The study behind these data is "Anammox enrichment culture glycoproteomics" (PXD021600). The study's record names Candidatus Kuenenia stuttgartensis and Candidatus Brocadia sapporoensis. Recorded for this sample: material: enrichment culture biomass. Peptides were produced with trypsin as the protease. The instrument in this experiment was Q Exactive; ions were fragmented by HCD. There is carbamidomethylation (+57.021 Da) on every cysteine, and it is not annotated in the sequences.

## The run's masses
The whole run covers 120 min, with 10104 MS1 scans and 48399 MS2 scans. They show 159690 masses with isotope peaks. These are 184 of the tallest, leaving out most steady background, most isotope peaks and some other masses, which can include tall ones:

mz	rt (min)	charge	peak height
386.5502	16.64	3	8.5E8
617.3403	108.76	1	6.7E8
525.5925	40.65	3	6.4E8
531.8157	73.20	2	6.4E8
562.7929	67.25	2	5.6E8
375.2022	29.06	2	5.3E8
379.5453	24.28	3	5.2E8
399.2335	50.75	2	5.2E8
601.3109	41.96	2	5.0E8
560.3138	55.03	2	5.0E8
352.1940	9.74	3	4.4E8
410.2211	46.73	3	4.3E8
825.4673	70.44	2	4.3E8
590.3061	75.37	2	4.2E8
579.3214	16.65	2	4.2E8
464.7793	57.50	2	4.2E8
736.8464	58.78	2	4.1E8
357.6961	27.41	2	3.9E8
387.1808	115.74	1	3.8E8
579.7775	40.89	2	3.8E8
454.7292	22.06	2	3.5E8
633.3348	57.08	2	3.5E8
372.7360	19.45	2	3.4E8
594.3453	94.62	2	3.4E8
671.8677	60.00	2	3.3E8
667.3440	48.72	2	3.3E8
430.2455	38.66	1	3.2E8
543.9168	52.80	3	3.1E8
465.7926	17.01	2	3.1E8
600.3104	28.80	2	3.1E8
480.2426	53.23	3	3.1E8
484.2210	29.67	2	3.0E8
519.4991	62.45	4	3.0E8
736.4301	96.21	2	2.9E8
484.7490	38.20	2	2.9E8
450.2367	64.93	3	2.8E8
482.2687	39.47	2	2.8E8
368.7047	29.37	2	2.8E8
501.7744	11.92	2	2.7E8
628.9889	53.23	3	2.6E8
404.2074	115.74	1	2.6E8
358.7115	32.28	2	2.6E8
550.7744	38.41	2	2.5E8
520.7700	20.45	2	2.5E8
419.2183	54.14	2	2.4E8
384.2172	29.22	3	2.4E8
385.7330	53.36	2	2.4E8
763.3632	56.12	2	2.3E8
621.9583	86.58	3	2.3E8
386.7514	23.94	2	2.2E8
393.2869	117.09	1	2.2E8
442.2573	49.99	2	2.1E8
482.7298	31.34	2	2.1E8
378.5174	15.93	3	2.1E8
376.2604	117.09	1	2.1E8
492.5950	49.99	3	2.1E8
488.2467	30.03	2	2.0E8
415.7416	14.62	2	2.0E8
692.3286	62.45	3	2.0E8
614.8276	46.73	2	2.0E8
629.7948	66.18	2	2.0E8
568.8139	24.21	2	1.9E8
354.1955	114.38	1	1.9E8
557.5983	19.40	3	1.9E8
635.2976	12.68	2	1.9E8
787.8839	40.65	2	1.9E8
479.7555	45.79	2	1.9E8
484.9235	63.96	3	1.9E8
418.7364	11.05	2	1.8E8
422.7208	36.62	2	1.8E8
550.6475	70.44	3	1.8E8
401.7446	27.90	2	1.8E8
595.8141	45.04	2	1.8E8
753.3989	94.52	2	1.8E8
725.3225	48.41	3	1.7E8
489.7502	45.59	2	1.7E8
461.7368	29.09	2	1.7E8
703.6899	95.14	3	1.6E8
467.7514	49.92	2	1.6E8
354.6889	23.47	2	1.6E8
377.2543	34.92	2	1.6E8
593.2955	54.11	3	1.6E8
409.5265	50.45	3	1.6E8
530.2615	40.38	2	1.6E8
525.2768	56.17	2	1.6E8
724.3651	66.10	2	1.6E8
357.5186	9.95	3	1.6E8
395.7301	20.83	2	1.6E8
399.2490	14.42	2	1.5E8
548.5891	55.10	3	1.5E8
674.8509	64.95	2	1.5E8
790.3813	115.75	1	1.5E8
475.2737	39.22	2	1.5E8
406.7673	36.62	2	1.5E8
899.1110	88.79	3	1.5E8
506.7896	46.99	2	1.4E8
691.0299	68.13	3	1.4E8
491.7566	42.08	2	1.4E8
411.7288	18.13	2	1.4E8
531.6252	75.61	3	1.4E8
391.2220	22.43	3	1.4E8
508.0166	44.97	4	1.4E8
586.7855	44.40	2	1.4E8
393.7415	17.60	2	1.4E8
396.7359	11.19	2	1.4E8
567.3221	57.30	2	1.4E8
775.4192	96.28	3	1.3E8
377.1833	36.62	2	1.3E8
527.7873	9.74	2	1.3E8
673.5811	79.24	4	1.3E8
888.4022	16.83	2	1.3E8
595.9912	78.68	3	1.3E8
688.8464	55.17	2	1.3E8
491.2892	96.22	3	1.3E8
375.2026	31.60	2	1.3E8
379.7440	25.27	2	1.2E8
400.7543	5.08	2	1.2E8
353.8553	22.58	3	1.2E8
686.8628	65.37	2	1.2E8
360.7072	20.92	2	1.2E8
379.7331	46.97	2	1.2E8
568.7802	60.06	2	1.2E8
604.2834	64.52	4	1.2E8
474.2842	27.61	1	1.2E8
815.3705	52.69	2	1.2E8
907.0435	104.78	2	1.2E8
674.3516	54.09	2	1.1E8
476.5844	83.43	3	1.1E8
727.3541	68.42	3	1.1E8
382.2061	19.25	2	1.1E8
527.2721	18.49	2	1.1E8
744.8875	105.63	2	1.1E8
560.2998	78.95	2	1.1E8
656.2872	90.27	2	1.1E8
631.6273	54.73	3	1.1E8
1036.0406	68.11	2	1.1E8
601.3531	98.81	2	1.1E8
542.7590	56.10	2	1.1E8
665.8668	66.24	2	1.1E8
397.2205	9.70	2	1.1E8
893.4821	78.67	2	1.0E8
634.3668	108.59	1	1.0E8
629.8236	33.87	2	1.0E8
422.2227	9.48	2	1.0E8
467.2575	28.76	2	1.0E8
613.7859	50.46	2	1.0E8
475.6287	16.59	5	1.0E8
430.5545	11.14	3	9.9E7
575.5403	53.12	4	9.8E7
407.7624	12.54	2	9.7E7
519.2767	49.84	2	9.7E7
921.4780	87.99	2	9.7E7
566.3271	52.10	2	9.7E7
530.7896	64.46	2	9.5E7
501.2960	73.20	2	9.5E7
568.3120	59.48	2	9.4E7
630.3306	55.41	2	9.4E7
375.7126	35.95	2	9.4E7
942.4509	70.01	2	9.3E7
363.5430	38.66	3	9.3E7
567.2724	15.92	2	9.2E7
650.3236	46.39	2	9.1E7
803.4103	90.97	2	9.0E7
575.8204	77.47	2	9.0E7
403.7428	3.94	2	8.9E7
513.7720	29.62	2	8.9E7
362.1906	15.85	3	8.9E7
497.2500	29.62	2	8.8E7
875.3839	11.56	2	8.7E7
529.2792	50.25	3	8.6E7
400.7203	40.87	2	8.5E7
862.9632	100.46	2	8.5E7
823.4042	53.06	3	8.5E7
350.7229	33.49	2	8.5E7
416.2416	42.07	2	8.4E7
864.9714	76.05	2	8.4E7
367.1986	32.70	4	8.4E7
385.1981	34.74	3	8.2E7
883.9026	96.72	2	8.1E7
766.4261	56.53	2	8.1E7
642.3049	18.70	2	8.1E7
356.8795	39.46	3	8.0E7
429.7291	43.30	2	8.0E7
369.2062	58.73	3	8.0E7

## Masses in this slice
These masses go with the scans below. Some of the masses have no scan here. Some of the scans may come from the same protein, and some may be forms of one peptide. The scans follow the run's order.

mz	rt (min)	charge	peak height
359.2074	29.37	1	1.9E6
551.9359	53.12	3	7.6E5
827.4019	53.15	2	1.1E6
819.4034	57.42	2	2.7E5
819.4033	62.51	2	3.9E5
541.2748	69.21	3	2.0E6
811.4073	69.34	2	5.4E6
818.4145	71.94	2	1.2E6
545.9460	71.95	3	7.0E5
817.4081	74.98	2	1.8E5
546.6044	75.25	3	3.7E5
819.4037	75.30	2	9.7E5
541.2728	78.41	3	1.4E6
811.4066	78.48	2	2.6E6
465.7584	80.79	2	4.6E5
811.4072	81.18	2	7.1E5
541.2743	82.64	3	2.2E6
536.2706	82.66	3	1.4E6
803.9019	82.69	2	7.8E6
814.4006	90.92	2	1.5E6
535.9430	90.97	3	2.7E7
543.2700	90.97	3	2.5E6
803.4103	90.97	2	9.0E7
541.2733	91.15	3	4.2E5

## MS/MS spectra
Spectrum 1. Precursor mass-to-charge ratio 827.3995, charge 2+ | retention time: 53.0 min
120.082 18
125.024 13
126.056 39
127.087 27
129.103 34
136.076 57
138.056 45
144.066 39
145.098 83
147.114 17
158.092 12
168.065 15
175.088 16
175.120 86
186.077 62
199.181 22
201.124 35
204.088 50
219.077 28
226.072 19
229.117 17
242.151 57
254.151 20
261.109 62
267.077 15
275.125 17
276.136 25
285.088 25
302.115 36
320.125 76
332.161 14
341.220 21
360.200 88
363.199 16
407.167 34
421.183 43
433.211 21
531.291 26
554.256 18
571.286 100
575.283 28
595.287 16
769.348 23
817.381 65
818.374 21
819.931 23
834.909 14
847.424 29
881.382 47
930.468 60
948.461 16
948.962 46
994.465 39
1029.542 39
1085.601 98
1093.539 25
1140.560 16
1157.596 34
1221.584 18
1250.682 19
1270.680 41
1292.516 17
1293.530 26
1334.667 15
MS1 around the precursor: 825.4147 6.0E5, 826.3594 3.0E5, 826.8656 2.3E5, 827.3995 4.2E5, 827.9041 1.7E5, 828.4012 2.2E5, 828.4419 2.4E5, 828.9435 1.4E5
Potential peptides:
1. TW(+31.99)IQVIGNDM(+15.99)TTAR 90%
Source protein: S-layer protein (KSMBR1_1301, A0A2C9CDZ7, Kuenenia stuttgartiensis)
Ions assigned: y1 +R (175.120) | y5 (595.287) | y8 +GND (881.382) | y9 +I (994.465) | y10 +V (1093.539) | y11 +Q (1221.584) | y12 +I (1334.667) | b2 +TW(+31.99) (320.125) | b3 +I (433.211) | y1-NH3 (158.092) | y5-CH4SO (531.291) | y8-CH4SO (817.381) | y9-CH4SO (930.468) | y10-CH4SO (1029.542) | y11-CH4SO (1157.596) | y12-CH4SO (1270.680) | b2-H2O (302.115)

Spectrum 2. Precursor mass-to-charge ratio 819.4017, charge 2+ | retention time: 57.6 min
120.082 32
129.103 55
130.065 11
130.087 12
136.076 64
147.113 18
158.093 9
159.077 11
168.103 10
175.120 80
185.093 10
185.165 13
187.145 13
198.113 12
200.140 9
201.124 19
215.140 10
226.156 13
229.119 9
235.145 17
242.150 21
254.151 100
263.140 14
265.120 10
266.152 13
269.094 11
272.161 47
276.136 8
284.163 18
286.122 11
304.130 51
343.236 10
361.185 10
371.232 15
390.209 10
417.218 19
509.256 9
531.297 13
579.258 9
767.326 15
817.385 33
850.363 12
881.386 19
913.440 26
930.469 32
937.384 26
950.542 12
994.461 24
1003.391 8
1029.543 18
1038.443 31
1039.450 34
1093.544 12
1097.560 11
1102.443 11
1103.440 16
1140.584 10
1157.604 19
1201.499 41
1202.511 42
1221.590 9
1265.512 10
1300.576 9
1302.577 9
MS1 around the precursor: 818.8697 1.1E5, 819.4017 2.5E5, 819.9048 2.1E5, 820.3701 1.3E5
Potential peptides:
1. TW(+15.99)IQVIGNDM(+15.99)TTAR 40%
Source protein: S-layer protein (KSMBR1_1301, A0A2C9CDZ7, Kuenenia stuttgartiensis), if the peptide is right
Ions assigned: y1 +R (175.120) | y8 (881.386) | y9 +I (994.461) | y10 +V (1093.544) | y11 +Q (1221.590) | b2 +TW(+15.99) (304.130) | b3 +I (417.218) | y1-NH3 (158.093) | y8-CH4SO (817.385) | y9-CH4SO (930.469) | y10-CH4SO (1029.543) | y11-CH4SO (1157.604) | b2-H2O (286.122) | a2 (276.136)

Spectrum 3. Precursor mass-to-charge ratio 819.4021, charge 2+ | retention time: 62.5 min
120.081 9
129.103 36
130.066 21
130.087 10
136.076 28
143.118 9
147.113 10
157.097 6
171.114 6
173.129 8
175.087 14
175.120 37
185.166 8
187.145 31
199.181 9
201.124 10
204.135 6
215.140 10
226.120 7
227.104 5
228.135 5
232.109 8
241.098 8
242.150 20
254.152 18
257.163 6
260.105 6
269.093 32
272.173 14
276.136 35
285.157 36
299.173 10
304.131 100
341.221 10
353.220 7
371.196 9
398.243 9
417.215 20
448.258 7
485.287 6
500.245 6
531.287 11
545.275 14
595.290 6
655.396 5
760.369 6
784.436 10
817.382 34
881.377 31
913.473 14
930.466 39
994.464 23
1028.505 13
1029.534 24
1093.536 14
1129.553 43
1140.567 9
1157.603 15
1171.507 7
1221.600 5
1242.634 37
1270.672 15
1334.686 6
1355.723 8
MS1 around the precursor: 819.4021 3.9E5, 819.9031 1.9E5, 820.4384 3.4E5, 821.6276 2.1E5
Compared with scan 1, the neutral mass is about 15.99 Da lighter. Shared peaks include that scan's y1, y5, y8, y9, y10, y11 and y12. Moved by the same mass: scan 1's b2 to 304.131, b3 to 417.215.
Potential peptides:
1. TW(+15.99)IQVIGNDM(+15.99)TTAR 75%
Source protein: S-layer protein (KSMBR1_1301, A0A2C9CDZ7, Kuenenia stuttgartiensis), if the peptide is right
Ions assigned: y1 +R (175.120) | y4 +TTA (448.258) | y5 +M(+15.99) (595.290) | y8 +GND (881.377) | y9 +I (994.464) | y10 +V (1093.536) | y11 +Q (1221.600) | y12 +I (1334.686) | b2 +TW(+15.99) (304.131) | b3 +I (417.215) | b4 +Q (545.275) | y8-CH4SO (817.382) | y9-CH4SO (930.466) | y10-CH4SO (1029.534) | y11-CH4SO (1157.603) | y13-NH3++ (760.369) | a2 (276.136) | internal IGN (285.157) | internal IQV (341.221) | internal QVIG (398.243)

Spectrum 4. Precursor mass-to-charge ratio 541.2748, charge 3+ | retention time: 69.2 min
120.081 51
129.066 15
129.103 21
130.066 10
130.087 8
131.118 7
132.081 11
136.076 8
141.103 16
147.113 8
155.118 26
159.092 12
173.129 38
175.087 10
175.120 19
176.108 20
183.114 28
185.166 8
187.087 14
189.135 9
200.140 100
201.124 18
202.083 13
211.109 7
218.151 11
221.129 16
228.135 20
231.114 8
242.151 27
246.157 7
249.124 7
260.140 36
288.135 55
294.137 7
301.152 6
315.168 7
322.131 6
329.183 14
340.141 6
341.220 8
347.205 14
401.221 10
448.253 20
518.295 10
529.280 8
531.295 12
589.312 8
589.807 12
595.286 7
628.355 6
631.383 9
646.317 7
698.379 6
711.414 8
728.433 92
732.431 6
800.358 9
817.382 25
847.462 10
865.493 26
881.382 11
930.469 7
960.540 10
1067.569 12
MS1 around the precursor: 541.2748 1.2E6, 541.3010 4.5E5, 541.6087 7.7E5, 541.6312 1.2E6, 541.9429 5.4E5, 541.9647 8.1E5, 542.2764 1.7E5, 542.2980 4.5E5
Compared with scan 1, this peptide measures about 31.98 Da lighter. Recurring here: that scan's y1, y5 and y8. Moved by the same mass: scan 1's b2 to 288.135, b3 to 401.221.
Potential peptides:
1. TWIQVIGNDM(+15.99)TTAR 99%
Source protein: S-layer protein (KSMBR1_1301, A0A2C9CDZ7, Kuenenia stuttgartiensis)
Ions assigned: y1 +R (175.120) | y2 +A (246.157) | y3 +T (347.205) | y4 +T (448.253) | y5 +M(+15.99) (595.286) | y8 +GND (881.382) | b2 +TW (288.135) | b3 +I (401.221) | b4 +Q (529.280) | y5-CH4SO (531.295) | y6-CH4SO (646.317) | y8-CH4SO (817.382) | y9-CH4SO (930.469) | a2 (260.140) | immonium W (159.092)

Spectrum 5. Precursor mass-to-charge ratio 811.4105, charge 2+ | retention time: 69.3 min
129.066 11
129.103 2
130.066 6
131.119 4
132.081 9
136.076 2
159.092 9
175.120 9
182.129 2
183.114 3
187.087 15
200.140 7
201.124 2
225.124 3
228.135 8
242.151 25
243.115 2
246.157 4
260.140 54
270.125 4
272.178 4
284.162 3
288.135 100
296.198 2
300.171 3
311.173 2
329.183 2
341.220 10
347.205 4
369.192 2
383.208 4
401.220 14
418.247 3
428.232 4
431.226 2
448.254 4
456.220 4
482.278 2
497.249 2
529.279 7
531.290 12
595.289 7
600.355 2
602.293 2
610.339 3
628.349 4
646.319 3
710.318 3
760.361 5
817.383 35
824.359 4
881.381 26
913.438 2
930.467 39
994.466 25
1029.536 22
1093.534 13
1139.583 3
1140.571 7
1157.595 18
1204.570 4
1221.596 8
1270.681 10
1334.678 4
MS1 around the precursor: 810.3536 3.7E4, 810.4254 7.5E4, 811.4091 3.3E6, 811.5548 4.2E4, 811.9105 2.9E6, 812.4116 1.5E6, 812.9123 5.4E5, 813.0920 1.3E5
Same neutral mass as scan 4, in a different charge state and at about the same time. Recurring here: scan 4's b3, b4, y1, y2, y3, y4, y5 and y8.
Potential peptides:
1. TWIQVIGNDM(+15.99)TTAR 99%
Source protein: S-layer protein (KSMBR1_1301, A0A2C9CDZ7, Kuenenia stuttgartiensis)
Ions assigned: y1 +R (175.120) | y2 +A (246.157) | y3 +T (347.205) | y4 +T (448.254) | y5 +M(+15.99) (595.289) | y6 +D (710.318) | y7 +N (824.359) | y8 +G (881.381) | y9 +I (994.466) | y10 +V (1093.534) | y11 +Q (1221.596) | y12 +I (1334.678) | b2 +TW (288.135) | b3 +I (401.220) | b4 +Q (529.279) | b5 +V (628.349) | y4-NH3 (431.226) | y5-CH4SO (531.290) | y6-CH4SO (646.319) | y7-CH4SO (760.361) | y8-CH4SO (817.383) | y9-CH4SO (930.467) | y10-CH4SO (1029.536) | y11-CH4SO (1157.595) | y11-NH3 (1204.570) | y11-H2O++ (602.293) | y12-CH4SO (1270.681) | b2-H2O (270.125) | b3-H2O (383.208) | b5-H2O (610.339) | a2 (260.140) | a5 (600.355) | internal QV-CO (200.140) | internal QV (228.135) | internal IQ (242.151) | internal WI-CO (272.178) | internal WI (300.171) | internal IQV (341.220) | internal WIQ (428.232) | immonium W (159.092)

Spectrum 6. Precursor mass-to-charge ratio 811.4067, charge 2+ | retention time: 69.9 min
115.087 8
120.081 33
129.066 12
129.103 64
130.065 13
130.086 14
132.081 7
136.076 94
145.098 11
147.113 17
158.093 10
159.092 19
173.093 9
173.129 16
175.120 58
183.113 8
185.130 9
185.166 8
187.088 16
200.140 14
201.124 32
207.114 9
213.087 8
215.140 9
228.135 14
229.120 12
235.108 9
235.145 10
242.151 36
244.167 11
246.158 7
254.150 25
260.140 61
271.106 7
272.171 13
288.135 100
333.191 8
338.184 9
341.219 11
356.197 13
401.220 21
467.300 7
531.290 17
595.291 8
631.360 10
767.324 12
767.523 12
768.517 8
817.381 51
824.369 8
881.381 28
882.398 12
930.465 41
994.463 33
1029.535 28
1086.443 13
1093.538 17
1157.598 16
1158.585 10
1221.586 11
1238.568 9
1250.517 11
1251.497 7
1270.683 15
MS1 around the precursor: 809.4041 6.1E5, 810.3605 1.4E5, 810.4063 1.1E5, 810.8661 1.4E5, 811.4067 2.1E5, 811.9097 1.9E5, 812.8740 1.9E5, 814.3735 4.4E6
The same neutral mass as scan 4, at another charge. Shared peaks include scan 4's b2, b3, y1, y2, y5 and y8.
Potential peptides:
1. TWIQVIGNDM(+15.99)TTAR 99%
Source protein: S-layer protein (KSMBR1_1301, A0A2C9CDZ7, Kuenenia stuttgartiensis)
Ions assigned: y1 +R (175.120) | y2 +A (246.158) | y5 +M(+15.99)TT (595.291) | y7 +ND (824.369) | y8 +G (881.381) | y9 +I (994.463) | y10 +V (1093.538) | y11 +Q (1221.586) | b2 +TW (288.135) | b3 +I (401.220) | y1-NH3 (158.093) | y5-CH4SO (531.290) | y8-CH4SO (817.381) | y9-CH4SO (930.465) | y10-CH4SO (1029.535) | y11-CH4SO (1157.598) | y12-CH4SO (1270.683) | a2 (260.140) | internal IQV (341.219) | immonium W (159.092)

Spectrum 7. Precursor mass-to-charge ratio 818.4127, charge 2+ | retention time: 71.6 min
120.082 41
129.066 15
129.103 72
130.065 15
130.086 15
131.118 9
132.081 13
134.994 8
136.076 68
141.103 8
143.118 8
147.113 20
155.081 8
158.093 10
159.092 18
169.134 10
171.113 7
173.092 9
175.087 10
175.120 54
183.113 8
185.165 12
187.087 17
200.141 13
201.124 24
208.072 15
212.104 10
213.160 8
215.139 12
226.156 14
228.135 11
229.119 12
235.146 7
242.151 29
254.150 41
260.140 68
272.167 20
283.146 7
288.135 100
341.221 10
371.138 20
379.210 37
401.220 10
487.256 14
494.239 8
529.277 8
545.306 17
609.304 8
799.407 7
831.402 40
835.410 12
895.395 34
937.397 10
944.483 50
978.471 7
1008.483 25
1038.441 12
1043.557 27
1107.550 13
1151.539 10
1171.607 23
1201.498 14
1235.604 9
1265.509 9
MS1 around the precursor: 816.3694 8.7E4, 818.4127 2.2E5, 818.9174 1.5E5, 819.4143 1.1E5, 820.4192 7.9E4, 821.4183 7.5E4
Potential peptides: no confident match

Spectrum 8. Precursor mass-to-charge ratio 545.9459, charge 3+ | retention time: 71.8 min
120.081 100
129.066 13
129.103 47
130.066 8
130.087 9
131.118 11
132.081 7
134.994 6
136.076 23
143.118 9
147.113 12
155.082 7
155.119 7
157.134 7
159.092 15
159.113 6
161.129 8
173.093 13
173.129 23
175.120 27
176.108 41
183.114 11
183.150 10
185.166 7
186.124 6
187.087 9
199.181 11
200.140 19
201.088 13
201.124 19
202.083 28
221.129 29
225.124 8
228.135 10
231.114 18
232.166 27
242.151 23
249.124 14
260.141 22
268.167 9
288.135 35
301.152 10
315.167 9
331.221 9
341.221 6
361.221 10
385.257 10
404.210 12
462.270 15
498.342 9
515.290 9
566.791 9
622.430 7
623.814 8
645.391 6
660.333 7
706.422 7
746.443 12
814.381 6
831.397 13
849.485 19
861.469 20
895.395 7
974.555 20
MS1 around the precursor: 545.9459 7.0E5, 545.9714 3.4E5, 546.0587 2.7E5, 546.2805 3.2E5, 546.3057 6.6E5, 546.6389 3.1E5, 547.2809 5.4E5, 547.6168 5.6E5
Potential peptides: none found

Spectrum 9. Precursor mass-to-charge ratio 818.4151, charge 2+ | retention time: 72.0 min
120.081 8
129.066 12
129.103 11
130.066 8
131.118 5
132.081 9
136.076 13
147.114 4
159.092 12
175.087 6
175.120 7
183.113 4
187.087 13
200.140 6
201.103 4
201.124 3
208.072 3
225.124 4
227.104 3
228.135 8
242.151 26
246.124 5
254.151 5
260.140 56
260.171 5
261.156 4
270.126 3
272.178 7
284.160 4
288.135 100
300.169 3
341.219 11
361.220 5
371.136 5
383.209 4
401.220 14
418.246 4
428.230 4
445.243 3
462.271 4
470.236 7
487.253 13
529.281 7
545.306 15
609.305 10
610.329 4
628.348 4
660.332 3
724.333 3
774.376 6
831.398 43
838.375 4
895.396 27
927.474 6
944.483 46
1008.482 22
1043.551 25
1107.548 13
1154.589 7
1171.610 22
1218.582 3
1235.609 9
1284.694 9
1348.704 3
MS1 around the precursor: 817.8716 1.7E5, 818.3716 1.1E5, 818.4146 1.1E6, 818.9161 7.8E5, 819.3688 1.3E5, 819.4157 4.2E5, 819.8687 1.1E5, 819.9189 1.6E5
Compared with scan 5, the neutral mass is about 14.01 Da heavier. The peaks in common include scan 5's b2, b3, b4 and b5. Shifted by that mass: scan 5's y2 to 260.171, y3 to 361.220, y4 to 462.271, y5 to 609.305, y6 to 724.333.
Potential peptides:
1. TWIQVIGNDM(+15.99)TTAR(+14.02) 50%
Source protein: S-layer protein (KSMBR1_1301, A0A2C9CDZ7, Kuenenia stuttgartiensis), if the peptide is right
Ions assigned: y2 +AR(+14.02) (260.171) | y3 +T (361.220) | y4 +T (462.271) | y5 +M(+15.99) (609.305) | y6 +D (724.333) | y7 +N (838.375) | y8 +G (895.396) | y9 +I (1008.482) | y10 +V (1107.548) | y11 +Q (1235.609) | y12 +I (1348.704) | b2 +TW (288.135) | b3 +I (401.220) | b4 +Q (529.281) | b5 +V (628.348) | y4-NH3 (445.243) | y5-CH4SO (545.306) | y6-CH4SO (660.332) | y7-CH4SO (774.376) | y8-CH4SO (831.398) | y9-CH4SO (944.483) | y10-CH4SO (1043.551) | y11-CH4SO (1171.610) | y11-NH3 (1218.582) | y12-CH4SO (1284.694) | b2-H2O (270.126) | b3-H2O (383.209) | a2 (260.140) | internal QV-CO (200.140) | internal QV (228.135) | internal IQ (242.151) | internal WI-CO (272.178) | internal WI (300.169) | internal IQV (341.219) | internal WIQ (428.230) | immonium W (159.092)

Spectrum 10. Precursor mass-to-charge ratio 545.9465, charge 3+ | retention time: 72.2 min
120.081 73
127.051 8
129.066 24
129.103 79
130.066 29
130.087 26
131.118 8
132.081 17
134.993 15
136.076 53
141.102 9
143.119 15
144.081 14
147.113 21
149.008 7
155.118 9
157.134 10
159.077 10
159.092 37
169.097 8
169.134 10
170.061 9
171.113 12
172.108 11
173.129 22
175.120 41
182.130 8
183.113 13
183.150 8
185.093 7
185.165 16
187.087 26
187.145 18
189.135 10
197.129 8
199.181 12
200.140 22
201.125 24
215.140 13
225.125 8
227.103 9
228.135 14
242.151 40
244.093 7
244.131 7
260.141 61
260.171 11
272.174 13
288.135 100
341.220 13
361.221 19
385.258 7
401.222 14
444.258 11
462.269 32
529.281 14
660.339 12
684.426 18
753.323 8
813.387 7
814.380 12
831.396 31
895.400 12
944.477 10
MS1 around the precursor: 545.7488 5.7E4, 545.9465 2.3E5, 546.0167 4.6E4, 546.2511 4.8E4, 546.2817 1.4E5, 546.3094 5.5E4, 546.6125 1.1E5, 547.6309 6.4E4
Relative to scan 5, this peptide measures about 14.01 Da heavier. Shared peaks include scan 5's b2, b3 and b4. Shifted by that mass: that scan's y1 to 189.135, y2 to 260.171, y3 to 361.221, y4 to 462.269, y8 to 895.400.
Potential peptides:
1. TWIQVIGNDM(+15.99)TTAR(+14.02) 90%
Source protein: S-layer protein (KSMBR1_1301, A0A2C9CDZ7, Kuenenia stuttgartiensis)
Ions assigned: y1 +R(+14.02) (189.135) | y2 +A (260.171) | y3 +T (361.221) | y4 +T (462.269) | y8 (895.400) | b2 +TW (288.135) | b3 +I (401.222) | b4 +Q (529.281) | y1-NH3 (172.108) | y4-H2O (444.258) | y6-CH4SO (660.339) | y8-CH4SO (831.396) | y9-CH4SO (944.477) | a2 (260.141) | internal IQV (341.220) | immonium W (159.092)

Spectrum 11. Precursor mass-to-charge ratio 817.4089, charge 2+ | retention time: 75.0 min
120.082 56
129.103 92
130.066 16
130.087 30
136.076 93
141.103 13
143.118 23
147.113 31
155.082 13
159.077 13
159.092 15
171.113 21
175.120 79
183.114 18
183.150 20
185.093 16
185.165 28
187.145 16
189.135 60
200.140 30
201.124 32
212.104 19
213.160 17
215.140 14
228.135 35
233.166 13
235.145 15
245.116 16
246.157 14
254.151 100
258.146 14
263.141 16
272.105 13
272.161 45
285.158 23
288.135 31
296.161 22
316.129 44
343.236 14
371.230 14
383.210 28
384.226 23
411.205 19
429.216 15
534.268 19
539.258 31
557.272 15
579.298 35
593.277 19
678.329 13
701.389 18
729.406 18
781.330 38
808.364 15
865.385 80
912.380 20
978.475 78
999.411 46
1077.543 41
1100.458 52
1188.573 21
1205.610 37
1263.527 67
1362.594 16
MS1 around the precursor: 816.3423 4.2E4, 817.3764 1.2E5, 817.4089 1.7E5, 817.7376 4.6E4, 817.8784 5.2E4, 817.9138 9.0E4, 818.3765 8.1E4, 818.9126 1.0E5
Potential peptides:
1. T(+27.99)WIQVIGNDMTTAR 45%
2. (+27.99)-TWIQVIGNDMTTAR 30%
Source protein: S-layer protein (KSMBR1_1301, A0A2C9CDZ7, Kuenenia stuttgartiensis), if the peptide is right
Ions assigned, assuming the first: y1 +R (175.120) | y2 +A (246.157) | y5 +MTT (579.298) | y7 +ND (808.364) | y8 +G (865.385) | y9 +I (978.475) | y10 +V (1077.543) | y11 +Q (1205.610) | b2 +T(+27.99)W (316.129) | b3 +I (429.216) | b4 +Q (557.272) | y11-NH3 (1188.573) | b3-H2O (411.205) | b4-H2O (539.258) | a2 (288.135) | internal IGN (285.158) | internal VIGN (384.226) | immonium W (159.092)

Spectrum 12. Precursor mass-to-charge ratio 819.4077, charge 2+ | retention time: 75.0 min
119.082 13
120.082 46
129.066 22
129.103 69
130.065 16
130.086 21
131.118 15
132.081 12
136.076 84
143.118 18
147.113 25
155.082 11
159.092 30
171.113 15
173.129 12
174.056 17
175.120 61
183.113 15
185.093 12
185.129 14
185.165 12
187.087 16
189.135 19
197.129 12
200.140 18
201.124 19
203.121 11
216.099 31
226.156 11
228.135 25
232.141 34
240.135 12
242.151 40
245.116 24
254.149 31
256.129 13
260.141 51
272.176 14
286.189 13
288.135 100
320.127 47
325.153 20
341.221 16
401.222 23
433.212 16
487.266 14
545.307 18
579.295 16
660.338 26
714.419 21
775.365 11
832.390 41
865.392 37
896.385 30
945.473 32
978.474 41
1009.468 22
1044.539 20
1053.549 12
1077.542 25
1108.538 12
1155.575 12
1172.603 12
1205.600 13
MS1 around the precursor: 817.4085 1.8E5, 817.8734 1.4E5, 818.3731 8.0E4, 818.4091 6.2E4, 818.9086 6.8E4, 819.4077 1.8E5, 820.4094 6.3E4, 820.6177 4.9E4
Against scan 1, this peptide measures about 15.98 Da lighter. Shared peaks include scan 1's b2, b3 and y1. Shifted by that mass: scan 1's y5 to 579.295, y8 to 865.392, y9 to 978.474, y10 to 1077.542, y11 to 1205.600.
Potential peptides:
1. TW(+31.99)IQVIGNDMTTAR 85%
Source protein: S-layer protein (KSMBR1_1301, A0A2C9CDZ7, Kuenenia stuttgartiensis)
Ions assigned: y1 +R (175.120) | y5 (579.295) | y8 +GND (865.392) | y9 +I (978.474) | y10 +V (1077.542) | y11 +Q (1205.600) | b2 +TW(+31.99) (320.127) | b3 +I (433.212) | b5 +QV (660.338) | immonium W (159.092)

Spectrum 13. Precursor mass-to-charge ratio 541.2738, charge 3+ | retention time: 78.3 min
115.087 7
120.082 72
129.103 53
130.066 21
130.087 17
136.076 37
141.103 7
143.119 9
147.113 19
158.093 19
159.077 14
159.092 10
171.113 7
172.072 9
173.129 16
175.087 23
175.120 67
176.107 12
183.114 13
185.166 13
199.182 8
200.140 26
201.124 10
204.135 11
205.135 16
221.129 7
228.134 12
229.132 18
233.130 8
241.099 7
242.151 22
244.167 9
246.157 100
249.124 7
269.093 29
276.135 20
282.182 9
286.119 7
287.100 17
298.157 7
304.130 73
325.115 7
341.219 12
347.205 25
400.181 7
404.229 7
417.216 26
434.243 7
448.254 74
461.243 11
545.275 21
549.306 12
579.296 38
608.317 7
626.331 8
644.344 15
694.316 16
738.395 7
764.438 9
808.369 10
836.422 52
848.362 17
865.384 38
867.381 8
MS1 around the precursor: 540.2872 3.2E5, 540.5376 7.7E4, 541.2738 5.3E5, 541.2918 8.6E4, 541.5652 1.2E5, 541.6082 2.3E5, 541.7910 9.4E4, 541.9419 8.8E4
Same precursor as scan 4, but 9 min later. A modification may sit on another residue here, which would move the fragments between the two sites. Recurring here: that scan's y1, y2, y3 and y4.
Potential peptides:
1. TW(+15.99)IQVIGNDMTTAR 75%
Source protein: S-layer protein (KSMBR1_1301, A0A2C9CDZ7, Kuenenia stuttgartiensis), if the peptide is right
Ions assigned: y1 +R (175.120) | y2 +A (246.157) | y3 +T (347.205) | y4 +T (448.254) | y5 +M (579.296) | y6 +D (694.316) | y7 +N (808.369) | y8 +G (865.384) | b2 +TW(+15.99) (304.130) | b3 +I (417.216) | b4 +Q (545.275) | b5 +V (644.344) | y1-NH3 (158.093) | y2-NH3 (229.132) | y8-NH3 (848.362) | b2-H2O (286.119) | b5-H2O (626.331) | a2 (276.135) | internal IG-CO (143.119) | internal IG (171.113) | internal GN (172.072) | internal QV-CO (200.140) | internal QV (228.134) | internal IQ (242.151) | internal GND (287.100) | internal IQV (341.219) | immonium W (159.092)

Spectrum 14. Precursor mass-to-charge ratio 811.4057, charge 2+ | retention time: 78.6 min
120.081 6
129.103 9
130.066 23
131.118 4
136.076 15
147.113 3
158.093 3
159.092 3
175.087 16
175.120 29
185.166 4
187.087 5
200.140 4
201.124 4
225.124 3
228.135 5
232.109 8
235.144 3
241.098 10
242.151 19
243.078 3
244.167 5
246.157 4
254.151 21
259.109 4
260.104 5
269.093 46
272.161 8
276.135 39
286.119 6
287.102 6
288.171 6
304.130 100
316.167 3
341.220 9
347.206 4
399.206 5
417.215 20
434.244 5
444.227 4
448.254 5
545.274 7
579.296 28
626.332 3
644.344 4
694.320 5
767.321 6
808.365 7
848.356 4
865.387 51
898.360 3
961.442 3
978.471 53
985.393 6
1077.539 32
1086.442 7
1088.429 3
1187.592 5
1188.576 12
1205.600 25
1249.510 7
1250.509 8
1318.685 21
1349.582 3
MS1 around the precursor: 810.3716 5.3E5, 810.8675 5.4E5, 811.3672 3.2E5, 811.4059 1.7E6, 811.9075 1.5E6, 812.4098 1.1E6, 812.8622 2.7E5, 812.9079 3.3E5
Same neutral mass as scan 4, in a different charge state, but 9 min later. A modification may sit on another residue here, which would move the fragments between the two sites. Shared peaks include that scan's y1, y2, y3 and y4.
Potential peptides:
1. TW(+15.99)IQVIGNDMTTAR 75%
Source protein: S-layer protein (KSMBR1_1301, A0A2C9CDZ7, Kuenenia stuttgartiensis), if the peptide is right
Ions assigned: y1 +R (175.120) | y2 +A (246.157) | y3 +T (347.206) | y4 +T (448.254) | y5 +M (579.296) | y6 +D (694.320) | y7 +N (808.365) | y8 +G (865.387) | y9 +I (978.471) | y10 +V (1077.539) | y11 +Q (1205.600) | y12 +I (1318.685) | b2 +TW(+15.99) (304.130) | b3 +I (417.215) | b4 +Q (545.274) | b5 +V (644.344) | y1-NH3 (158.093) | y8-NH3 (848.356) | y9-NH3 (961.442) | y11-H2O (1187.592) | y11-NH3 (1188.576) | b2-H2O (286.119) | b3-H2O (399.206) | b5-H2O (626.332) | a2 (276.135) | internal QV-CO (200.140) | internal QV (228.135) | internal IQ (242.151) | internal GND (287.102) | internal W(+15.99)I-CO (288.171) | internal W(+15.99)I (316.167) | internal IQV (341.220) | internal W(+15.99)IQ (444.227) | immonium W (159.092)

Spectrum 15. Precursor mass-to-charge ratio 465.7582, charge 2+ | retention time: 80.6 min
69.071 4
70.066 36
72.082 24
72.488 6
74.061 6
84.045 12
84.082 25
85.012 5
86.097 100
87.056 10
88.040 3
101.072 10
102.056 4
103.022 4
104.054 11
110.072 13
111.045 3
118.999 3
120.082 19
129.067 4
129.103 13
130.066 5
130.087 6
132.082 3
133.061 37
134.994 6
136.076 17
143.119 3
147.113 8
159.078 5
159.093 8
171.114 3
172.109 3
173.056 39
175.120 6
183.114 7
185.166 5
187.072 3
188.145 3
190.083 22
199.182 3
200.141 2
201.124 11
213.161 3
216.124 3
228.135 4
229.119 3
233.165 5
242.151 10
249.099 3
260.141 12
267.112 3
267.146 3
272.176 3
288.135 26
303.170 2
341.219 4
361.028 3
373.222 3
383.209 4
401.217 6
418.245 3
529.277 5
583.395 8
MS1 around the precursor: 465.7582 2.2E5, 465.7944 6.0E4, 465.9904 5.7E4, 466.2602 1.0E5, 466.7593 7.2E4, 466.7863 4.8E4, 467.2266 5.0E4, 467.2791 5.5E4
Against scan 6, the neutral mass is about 691.30 Da lighter. Shared peaks include that scan's b2 and b3. Shifted by that mass: scan 6's y8 to 190.083 (y2 here), y9 to 303.170 (y3 here).
Potential peptides:
1. TWIQVIGN 98%
Source protein: S-layer protein (KSMBR1_1301, A0A2C9CDZ7, Kuenenia stuttgartiensis)
Ions assigned: y1 +N (133.061) | y2 +G (190.083) | y3 +I (303.170) | b2 +TW (288.135) | b3 +I (401.217) | b4 +Q (529.277) | y2-NH3 (173.056) | b3-H2O (383.209) | a1 (74.061) | a2 (260.141) | a3 (373.222) | internal IG-CO (143.119) | internal IG (171.114) | internal VI-CO (185.166) | internal QV-CO (200.141) | internal VI (213.161) | internal QV (228.135) | internal IQ (242.151) | internal IQV (341.219) | immonium V (72.082) | immonium Q-NH3 (84.045) | immonium L/I (86.097) | immonium N (87.056) | immonium Q (101.072) | immonium W (159.093)

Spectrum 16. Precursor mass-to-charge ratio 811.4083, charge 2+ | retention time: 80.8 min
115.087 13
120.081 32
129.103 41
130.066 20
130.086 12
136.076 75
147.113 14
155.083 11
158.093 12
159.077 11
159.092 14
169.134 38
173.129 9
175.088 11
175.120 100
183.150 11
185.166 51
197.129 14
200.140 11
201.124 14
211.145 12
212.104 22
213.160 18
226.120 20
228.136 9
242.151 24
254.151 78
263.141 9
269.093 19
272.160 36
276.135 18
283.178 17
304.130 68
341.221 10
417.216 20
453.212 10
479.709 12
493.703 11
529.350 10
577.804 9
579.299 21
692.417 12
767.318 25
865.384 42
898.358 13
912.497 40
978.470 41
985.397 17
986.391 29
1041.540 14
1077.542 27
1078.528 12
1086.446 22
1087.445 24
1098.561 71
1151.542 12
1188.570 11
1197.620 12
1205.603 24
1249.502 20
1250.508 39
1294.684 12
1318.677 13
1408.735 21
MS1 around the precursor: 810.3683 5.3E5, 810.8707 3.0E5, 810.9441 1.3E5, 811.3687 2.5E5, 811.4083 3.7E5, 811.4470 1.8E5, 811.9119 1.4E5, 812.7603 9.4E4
Against scan 12, the neutral mass is about 16.00 Da lighter. The peaks in common include that scan's y1, y5, y8, y9, y10 and y11. Moved by the same mass: that scan's b2 to 304.130, b3 to 417.216.
Potential peptides:
1. TW(+15.99)IQVIGNDMTTAR 75%
Source protein: S-layer protein (KSMBR1_1301, A0A2C9CDZ7, Kuenenia stuttgartiensis), if the peptide is right
Ions assigned: y1 +R (175.120) | y5 (579.299) | y8 +GND (865.384) | y9 +I (978.470) | y10 +V (1077.542) | y11 +Q (1205.603) | y12 +I (1318.677) | b2 +TW(+15.99) (304.130) | b3 +I (417.216) | y1-NH3 (158.093) | y11-NH3 (1188.570) | a2 (276.135) | internal IQV (341.221) | immonium W (159.092)

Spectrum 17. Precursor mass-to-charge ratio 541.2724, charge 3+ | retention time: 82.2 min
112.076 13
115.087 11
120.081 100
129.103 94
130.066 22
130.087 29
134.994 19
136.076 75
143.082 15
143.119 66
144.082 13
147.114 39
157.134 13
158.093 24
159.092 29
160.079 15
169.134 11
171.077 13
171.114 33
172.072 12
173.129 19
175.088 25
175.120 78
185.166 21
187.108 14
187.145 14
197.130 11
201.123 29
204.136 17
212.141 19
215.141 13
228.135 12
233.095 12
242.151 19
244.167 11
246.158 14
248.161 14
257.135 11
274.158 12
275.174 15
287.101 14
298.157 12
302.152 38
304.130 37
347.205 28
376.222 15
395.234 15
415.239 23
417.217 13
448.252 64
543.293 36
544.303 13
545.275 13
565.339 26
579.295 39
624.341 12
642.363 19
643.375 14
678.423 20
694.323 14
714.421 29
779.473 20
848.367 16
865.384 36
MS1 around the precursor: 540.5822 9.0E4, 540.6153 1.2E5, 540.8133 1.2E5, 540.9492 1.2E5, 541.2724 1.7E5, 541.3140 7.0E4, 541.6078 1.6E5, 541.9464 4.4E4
Same precursor as scan 4, but 13 min later. A modification may sit on another residue here, which would move the fragments between the two sites. Recurring here: scan 4's y1, y2, y3 and y4.
Potential peptides:
1. TW(+15.99)IQVIGNDMTTAR 75%
Source protein: S-layer protein (KSMBR1_1301, A0A2C9CDZ7, Kuenenia stuttgartiensis), if the peptide is right
Ions assigned: y1 +R (175.120) | y2 +A (246.158) | y3 +T (347.205) | y4 +T (448.252) | y5 +M (579.295) | y6 +D (694.323) | y8 +GN (865.384) | b2 +TW(+15.99) (304.130) | b3 +I (417.217) | b4 +Q (545.275) | y1-NH3 (158.093) | y8-NH3 (848.367) | internal GND (287.101) | internal W(+15.99)IQV (543.293) | immonium W (159.092)

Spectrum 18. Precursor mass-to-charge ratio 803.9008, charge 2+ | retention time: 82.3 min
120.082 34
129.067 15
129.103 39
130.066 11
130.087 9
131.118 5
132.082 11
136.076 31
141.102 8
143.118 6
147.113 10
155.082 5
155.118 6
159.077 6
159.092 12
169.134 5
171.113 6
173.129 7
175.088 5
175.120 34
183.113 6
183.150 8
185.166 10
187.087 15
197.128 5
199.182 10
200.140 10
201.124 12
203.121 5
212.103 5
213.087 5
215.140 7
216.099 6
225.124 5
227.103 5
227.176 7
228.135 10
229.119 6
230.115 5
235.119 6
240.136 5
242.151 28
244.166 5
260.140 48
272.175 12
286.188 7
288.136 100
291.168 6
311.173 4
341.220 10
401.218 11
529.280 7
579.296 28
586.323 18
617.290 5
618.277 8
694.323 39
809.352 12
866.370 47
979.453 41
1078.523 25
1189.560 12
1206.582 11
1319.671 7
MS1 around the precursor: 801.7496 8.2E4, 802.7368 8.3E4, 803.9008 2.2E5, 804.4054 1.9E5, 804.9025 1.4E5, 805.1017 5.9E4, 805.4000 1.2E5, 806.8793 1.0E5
Relative to scan 6, the neutral mass is about 15.01 Da lighter. Shared peaks include that scan's b2, b3 and y1. Moved by the same mass: that scan's y7 to 809.352, y8 to 866.370, y9 to 979.453, y10 to 1078.523, y11 to 1206.582.
Potential peptides:
1. TWIQVIGN(+0.98)DMTTAR 99%
Source protein: S-layer protein (KSMBR1_1301, A0A2C9CDZ7, Kuenenia stuttgartiensis)
Ions assigned: y1 +R (175.120) | y5 (579.296) | y6 +D (694.323) | y7 +N(+0.98) (809.352) | y8 +G (866.370) | y9 +I (979.453) | y10 +V (1078.523) | y11 +Q (1206.582) | y12 +I (1319.671) | b2 +TW (288.136) | b3 +I (401.218) | b4 +Q (529.280) | y11-NH3 (1189.560) | a2 (260.140) | internal IG-CO (143.118) | internal IG (171.113) | internal QV-CO (200.140) | internal QV (228.135) | internal IQ (242.151) | internal IQV (341.220) | immonium W (159.092)

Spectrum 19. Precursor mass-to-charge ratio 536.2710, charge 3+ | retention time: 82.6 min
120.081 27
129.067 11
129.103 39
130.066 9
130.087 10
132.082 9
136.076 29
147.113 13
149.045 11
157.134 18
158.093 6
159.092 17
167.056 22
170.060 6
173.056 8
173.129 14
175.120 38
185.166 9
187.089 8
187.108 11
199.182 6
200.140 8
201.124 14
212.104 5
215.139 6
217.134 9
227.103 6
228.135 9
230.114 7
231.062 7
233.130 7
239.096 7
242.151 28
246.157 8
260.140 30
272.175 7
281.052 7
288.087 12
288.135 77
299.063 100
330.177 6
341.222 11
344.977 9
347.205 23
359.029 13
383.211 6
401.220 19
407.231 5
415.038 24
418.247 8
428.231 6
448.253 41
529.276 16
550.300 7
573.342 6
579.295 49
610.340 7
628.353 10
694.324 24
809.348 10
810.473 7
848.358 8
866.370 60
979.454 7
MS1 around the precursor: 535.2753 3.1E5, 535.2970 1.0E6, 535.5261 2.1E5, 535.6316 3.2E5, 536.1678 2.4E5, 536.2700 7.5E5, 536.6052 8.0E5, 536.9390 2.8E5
The same neutral mass as scan 18, in a different charge state and at about the same time. The peaks in common include scan 18's b3, b4, y1, y5, y6, y7, y8 and y9.
Potential peptides:
1. TWIQVIGN(+0.98)DMTTAR 99%
Source protein: S-layer protein (KSMBR1_1301, A0A2C9CDZ7, Kuenenia stuttgartiensis)
Ions assigned: y1 +R (175.120) | y2 +A (246.157) | y3 +T (347.205) | y4 +T (448.253) | y5 +M (579.295) | y6 +D (694.324) | y7 +N(+0.98) (809.348) | y8 +G (866.370) | y9 +I (979.454) | b2 +TW (288.135) | b3 +I (401.220) | b4 +Q (529.276) | b5 +V (628.353) | y1-NH3 (158.093) | y3-NH3 (330.177) | y8-H2O (848.358) | b3-H2O (383.211) | b5-H2O (610.340) | a2 (260.140) | internal GN(+0.98) (173.056) | internal QV-CO (200.140) | internal QV (228.135) | internal N(+0.98)D (231.062) | internal IQ (242.151) | internal IQV (341.222) | internal WIQ (428.231) | immonium W (159.092)

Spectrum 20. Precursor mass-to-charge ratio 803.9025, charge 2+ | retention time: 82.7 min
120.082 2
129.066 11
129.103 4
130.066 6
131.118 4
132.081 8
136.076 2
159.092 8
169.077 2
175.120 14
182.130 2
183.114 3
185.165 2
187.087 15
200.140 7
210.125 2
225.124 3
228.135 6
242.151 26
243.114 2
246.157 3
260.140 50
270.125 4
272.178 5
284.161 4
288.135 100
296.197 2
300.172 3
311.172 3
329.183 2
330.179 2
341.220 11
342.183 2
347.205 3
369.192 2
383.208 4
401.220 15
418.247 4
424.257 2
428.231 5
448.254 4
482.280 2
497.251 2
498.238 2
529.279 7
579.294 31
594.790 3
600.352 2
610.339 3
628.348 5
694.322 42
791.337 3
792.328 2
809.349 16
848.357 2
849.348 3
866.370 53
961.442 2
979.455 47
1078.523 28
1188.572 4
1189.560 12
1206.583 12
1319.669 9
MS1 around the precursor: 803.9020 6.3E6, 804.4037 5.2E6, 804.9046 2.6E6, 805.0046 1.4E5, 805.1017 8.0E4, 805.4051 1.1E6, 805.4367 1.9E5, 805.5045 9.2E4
Same neutral mass as scan 19, in a different charge state and at about the same time. Recurring here: that scan's y2, y3, y4, y5, y6, y7, y8 and y9.
Potential peptides:
1. TWIQVIGN(+0.98)DMTTAR 99%
Source protein: S-layer protein (KSMBR1_1301, A0A2C9CDZ7, Kuenenia stuttgartiensis)
Ions assigned: y1 +R (175.120) | y2 +A (246.157) | y3 +T (347.205) | y4 +T (448.254) | y5 +M (579.294) | y6 +D (694.322) | y7 +N(+0.98) (809.349) | y8 +G (866.370) | y9 +I (979.455) | y10 +V (1078.523) | y11 +Q (1206.583) | y12 +I (1319.669) | b2 +TW (288.135) | b3 +I (401.220) | b4 +Q (529.279) | b5 +V (628.348) | y3-NH3 (330.179) | y7-H2O (791.337) | y7-NH3 (792.328) | y8-H2O (848.357) | y8-NH3 (849.348) | y9-H2O (961.442) | y11-H2O (1188.572) | y11-NH3 (1189.560) | y11-H2O++ (594.790) | b2-H2O (270.125) | b3-H2O (383.208) | b5-H2O (610.339) | a2 (260.140) | a5 (600.352) | internal QV-CO (200.140) | internal QV (228.135) | internal IQ (242.151) | internal WI-CO (272.178) | internal WI (300.172) | internal IQV (341.220) | internal WIQ (428.231) | immonium W (159.092)

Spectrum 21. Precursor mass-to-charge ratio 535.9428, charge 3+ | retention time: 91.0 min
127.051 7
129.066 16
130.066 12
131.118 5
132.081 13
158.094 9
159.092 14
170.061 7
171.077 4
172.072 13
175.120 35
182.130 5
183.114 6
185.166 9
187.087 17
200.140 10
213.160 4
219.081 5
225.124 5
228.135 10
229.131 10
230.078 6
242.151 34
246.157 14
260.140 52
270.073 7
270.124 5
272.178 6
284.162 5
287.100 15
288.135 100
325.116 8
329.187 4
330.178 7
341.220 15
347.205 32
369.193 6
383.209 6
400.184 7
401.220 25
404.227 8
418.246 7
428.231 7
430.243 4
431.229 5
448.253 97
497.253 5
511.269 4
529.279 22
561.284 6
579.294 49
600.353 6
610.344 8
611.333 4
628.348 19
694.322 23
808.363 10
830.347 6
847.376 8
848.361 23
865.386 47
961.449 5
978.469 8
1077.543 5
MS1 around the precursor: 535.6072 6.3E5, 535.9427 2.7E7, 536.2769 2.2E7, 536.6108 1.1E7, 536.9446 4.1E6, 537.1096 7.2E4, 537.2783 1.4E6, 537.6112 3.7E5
Compared with scan 18, the neutral mass is about 0.98 Da lighter. Recurring here: that scan's b2, b3, b4, y1, y5 and y6. Moved by the same mass: scan 18's y7 to 808.363, y8 to 865.386, y9 to 978.469, y10 to 1077.543.
Potential peptides:
1. TWIQVIGNDMTTAR 99%
Source protein: S-layer protein (KSMBR1_1301, A0A2C9CDZ7, Kuenenia stuttgartiensis)
Ions assigned: y1 +R (175.120) | y2 +A (246.157) | y3 +T (347.205) | y4 +T (448.253) | y5 +M (579.294) | y6 +D (694.322) | y7 +N (808.363) | y8 +G (865.386) | y9 +I (978.469) | y10 +V (1077.543) | b2 +TW (288.135) | b3 +I (401.220) | b4 +Q (529.279) | b5 +V (628.348) | y1-NH3 (158.094) | y2-NH3 (229.131) | y3-NH3 (330.178) | y4-H2O (430.243) | y4-NH3 (431.229) | y5-H2O (561.284) | y8-H2O (847.376) | y8-NH3 (848.361) | y9-NH3 (961.449) | b2-H2O (270.124) | b3-H2O (383.209) | b4-H2O (511.269) | a2 (260.140) | a5 (600.353) | internal GN (172.072) | internal VI-CO (185.166) | internal QV-CO (200.140) | internal VI (213.160) | internal QV (228.135) | internal ND (230.078) | internal IQ (242.151) | internal GND (287.100) | internal IQV (341.220) | internal IGND (400.184) | internal WIQ (428.231) | immonium W (159.092)

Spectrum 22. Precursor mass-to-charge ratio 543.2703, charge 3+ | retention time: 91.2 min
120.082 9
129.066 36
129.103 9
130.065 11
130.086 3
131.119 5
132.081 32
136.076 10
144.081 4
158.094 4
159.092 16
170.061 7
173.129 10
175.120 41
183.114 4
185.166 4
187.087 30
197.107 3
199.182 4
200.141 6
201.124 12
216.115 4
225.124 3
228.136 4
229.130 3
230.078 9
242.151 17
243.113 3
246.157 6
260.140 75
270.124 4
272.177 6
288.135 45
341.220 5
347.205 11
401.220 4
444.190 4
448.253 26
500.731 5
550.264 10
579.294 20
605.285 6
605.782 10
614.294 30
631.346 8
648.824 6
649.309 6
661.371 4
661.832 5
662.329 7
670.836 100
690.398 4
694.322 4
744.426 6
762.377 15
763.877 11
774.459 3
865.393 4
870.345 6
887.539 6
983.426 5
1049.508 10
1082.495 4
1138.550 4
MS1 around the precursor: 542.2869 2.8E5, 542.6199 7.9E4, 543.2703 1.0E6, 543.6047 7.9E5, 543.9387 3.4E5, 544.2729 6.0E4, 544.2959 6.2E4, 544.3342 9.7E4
Relative to scan 21, the neutral mass is about 21.98 Da heavier. Shared peaks include scan 21's b2, b3, y1, y2, y3, y4 and y5.
Potential peptides:
1. TWIQVIGNDMTTAR, carrying a sodium ion in place of a proton (+21.982 Da) at an undetermined site 90%
Source protein: S-layer protein (KSMBR1_1301, A0A2C9CDZ7, Kuenenia stuttgartiensis)
Ions assigned: y1 +R (175.120) | y2 +A (246.157) | y3 +T (347.205) | y4 +T (448.253) | y5 +M (579.294) | y8++ +GND(+21.98) (444.190) | y9++ +I (500.731) | y10++ +V (550.264) | y11++ +Q (614.294) | y12++ +I (670.836) | y13++ +W (763.877) | b2 +TW (288.135) | b3 +I (401.220) | b9 (1049.508) | y1-NH3 (158.094) | y2-NH3 (229.130) | y4-NH3++ (216.115) | y8-NH3 (870.345) | y9-NH3 (983.426) | y10-NH3 (1082.495) | y11-H2O++ (605.285) | y11-NH3++ (605.782) | y12-H2O++ (661.832) | y12-NH3++ (662.329) | b2-H2O (270.124) | a2 (260.140) | internal QV-CO (200.141) | internal QV (228.136) | internal IQ (242.151) | internal IQV (341.220) | immonium W (159.092)

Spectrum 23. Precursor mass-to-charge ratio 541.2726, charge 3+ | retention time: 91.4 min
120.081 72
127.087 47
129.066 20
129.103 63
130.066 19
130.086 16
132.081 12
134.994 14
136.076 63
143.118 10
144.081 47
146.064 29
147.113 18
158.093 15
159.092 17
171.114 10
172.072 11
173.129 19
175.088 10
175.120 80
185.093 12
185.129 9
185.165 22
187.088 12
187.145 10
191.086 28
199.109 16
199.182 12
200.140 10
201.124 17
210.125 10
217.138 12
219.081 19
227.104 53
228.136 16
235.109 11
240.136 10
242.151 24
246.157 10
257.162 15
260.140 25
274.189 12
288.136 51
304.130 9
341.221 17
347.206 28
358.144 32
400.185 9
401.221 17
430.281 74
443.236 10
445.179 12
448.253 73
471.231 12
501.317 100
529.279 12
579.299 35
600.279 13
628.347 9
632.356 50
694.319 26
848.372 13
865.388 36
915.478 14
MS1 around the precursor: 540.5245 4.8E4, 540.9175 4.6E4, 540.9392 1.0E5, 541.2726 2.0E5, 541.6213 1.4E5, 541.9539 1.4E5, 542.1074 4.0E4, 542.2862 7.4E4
Same neutral mass as scan 6, in a different charge state, but 21 min later. Recurring here: scan 6's b2, b3, y1 and y2.
Potential peptides:
1. TWIQVIGNDM(+15.99)TTAR 95%
Source protein: S-layer protein (KSMBR1_1301, A0A2C9CDZ7, Kuenenia stuttgartiensis)
Ions assigned: y1 +R (175.120) | y2 +A (246.157) | y3 +T (347.206) | y4 +T (448.253) | b2 +TW (288.136) | b3 +I (401.221) | b4 +Q (529.279) | b5 +V (628.347) | y1-NH3 (158.093) | a2 (260.140) | internal IQV (341.221) | internal IGND (400.185) | immonium W (159.092)

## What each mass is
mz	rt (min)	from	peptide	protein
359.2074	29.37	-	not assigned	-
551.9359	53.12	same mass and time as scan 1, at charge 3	TW(+31.99)IQVIGNDM(+15.99)TTAR	S-layer protein (A0A2C9CDZ7)
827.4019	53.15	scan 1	TW(+31.99)IQVIGNDM(+15.99)TTAR	S-layer protein (A0A2C9CDZ7)
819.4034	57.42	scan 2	TW(+15.99)IQVIGNDM(+15.99)TTAR (only a guess)	S-layer protein (A0A2C9CDZ7), if the peptide is right
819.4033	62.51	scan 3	TW(+15.99)IQVIGNDM(+15.99)TTAR (uncertain)	S-layer protein (A0A2C9CDZ7), if the peptide is right
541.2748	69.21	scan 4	TWIQVIGNDM(+15.99)TTAR	S-layer protein (A0A2C9CDZ7)
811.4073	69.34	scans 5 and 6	TWIQVIGNDM(+15.99)TTAR	S-layer protein (A0A2C9CDZ7)
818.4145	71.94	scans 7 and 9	TWIQVIGNDM(+15.99)TTAR(+14.02) (uncertain)	S-layer protein (A0A2C9CDZ7), if the peptide is right
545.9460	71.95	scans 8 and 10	TWIQVIGNDM(+15.99)TTAR(+14.02)	S-layer protein (A0A2C9CDZ7)
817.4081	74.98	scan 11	T(+27.99)WIQVIGNDMTTAR (only a guess)	S-layer protein (A0A2C9CDZ7), if the peptide is right
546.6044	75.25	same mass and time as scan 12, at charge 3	TW(+31.99)IQVIGNDMTTAR	S-layer protein (A0A2C9CDZ7)
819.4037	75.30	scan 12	TW(+31.99)IQVIGNDMTTAR	S-layer protein (A0A2C9CDZ7)
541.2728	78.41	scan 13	TW(+15.99)IQVIGNDMTTAR (uncertain)	S-layer protein (A0A2C9CDZ7), if the peptide is right
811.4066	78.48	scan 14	TW(+15.99)IQVIGNDMTTAR (uncertain)	S-layer protein (A0A2C9CDZ7), if the peptide is right
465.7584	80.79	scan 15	TWIQVIGN	S-layer protein (A0A2C9CDZ7)
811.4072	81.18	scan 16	TW(+15.99)IQVIGNDMTTAR (uncertain)	S-layer protein (A0A2C9CDZ7), if the peptide is right
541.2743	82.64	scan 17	TW(+15.99)IQVIGNDMTTAR (uncertain)	S-layer protein (A0A2C9CDZ7), if the peptide is right
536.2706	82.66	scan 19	TWIQVIGN(+0.98)DMTTAR	S-layer protein (A0A2C9CDZ7)
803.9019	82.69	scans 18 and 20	TWIQVIGN(+0.98)DMTTAR	S-layer protein (A0A2C9CDZ7)
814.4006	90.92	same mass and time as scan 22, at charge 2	TWIQVIGNDMTTAR and a sodium ion in place of a proton (+21.982 Da), position not fixed by the fragments	S-layer protein (A0A2C9CDZ7)
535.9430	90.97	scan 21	TWIQVIGNDMTTAR	S-layer protein (A0A2C9CDZ7)
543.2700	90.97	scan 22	TWIQVIGNDMTTAR and a sodium ion in place of a proton (+21.982 Da), position not fixed by the fragments	S-layer protein (A0A2C9CDZ7)
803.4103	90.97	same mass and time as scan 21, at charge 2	TWIQVIGNDMTTAR	S-layer protein (A0A2C9CDZ7)
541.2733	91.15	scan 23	TWIQVIGNDM(+15.99)TTAR	S-layer protein (A0A2C9CDZ7)

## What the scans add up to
- Scans 1, 4, 5, 6, 10, 12, 15, 18, 19, 20, 21, 22 and 23: 2 peptides of S-layer protein (KSMBR1_1301, A0A2C9CDZ7, Kuenenia stuttgartiensis). These scans cover residues 801-814 of its 1591 residues. Scans 2, 3, 9, 11, 13, 14, 16 and 17 may belong here too.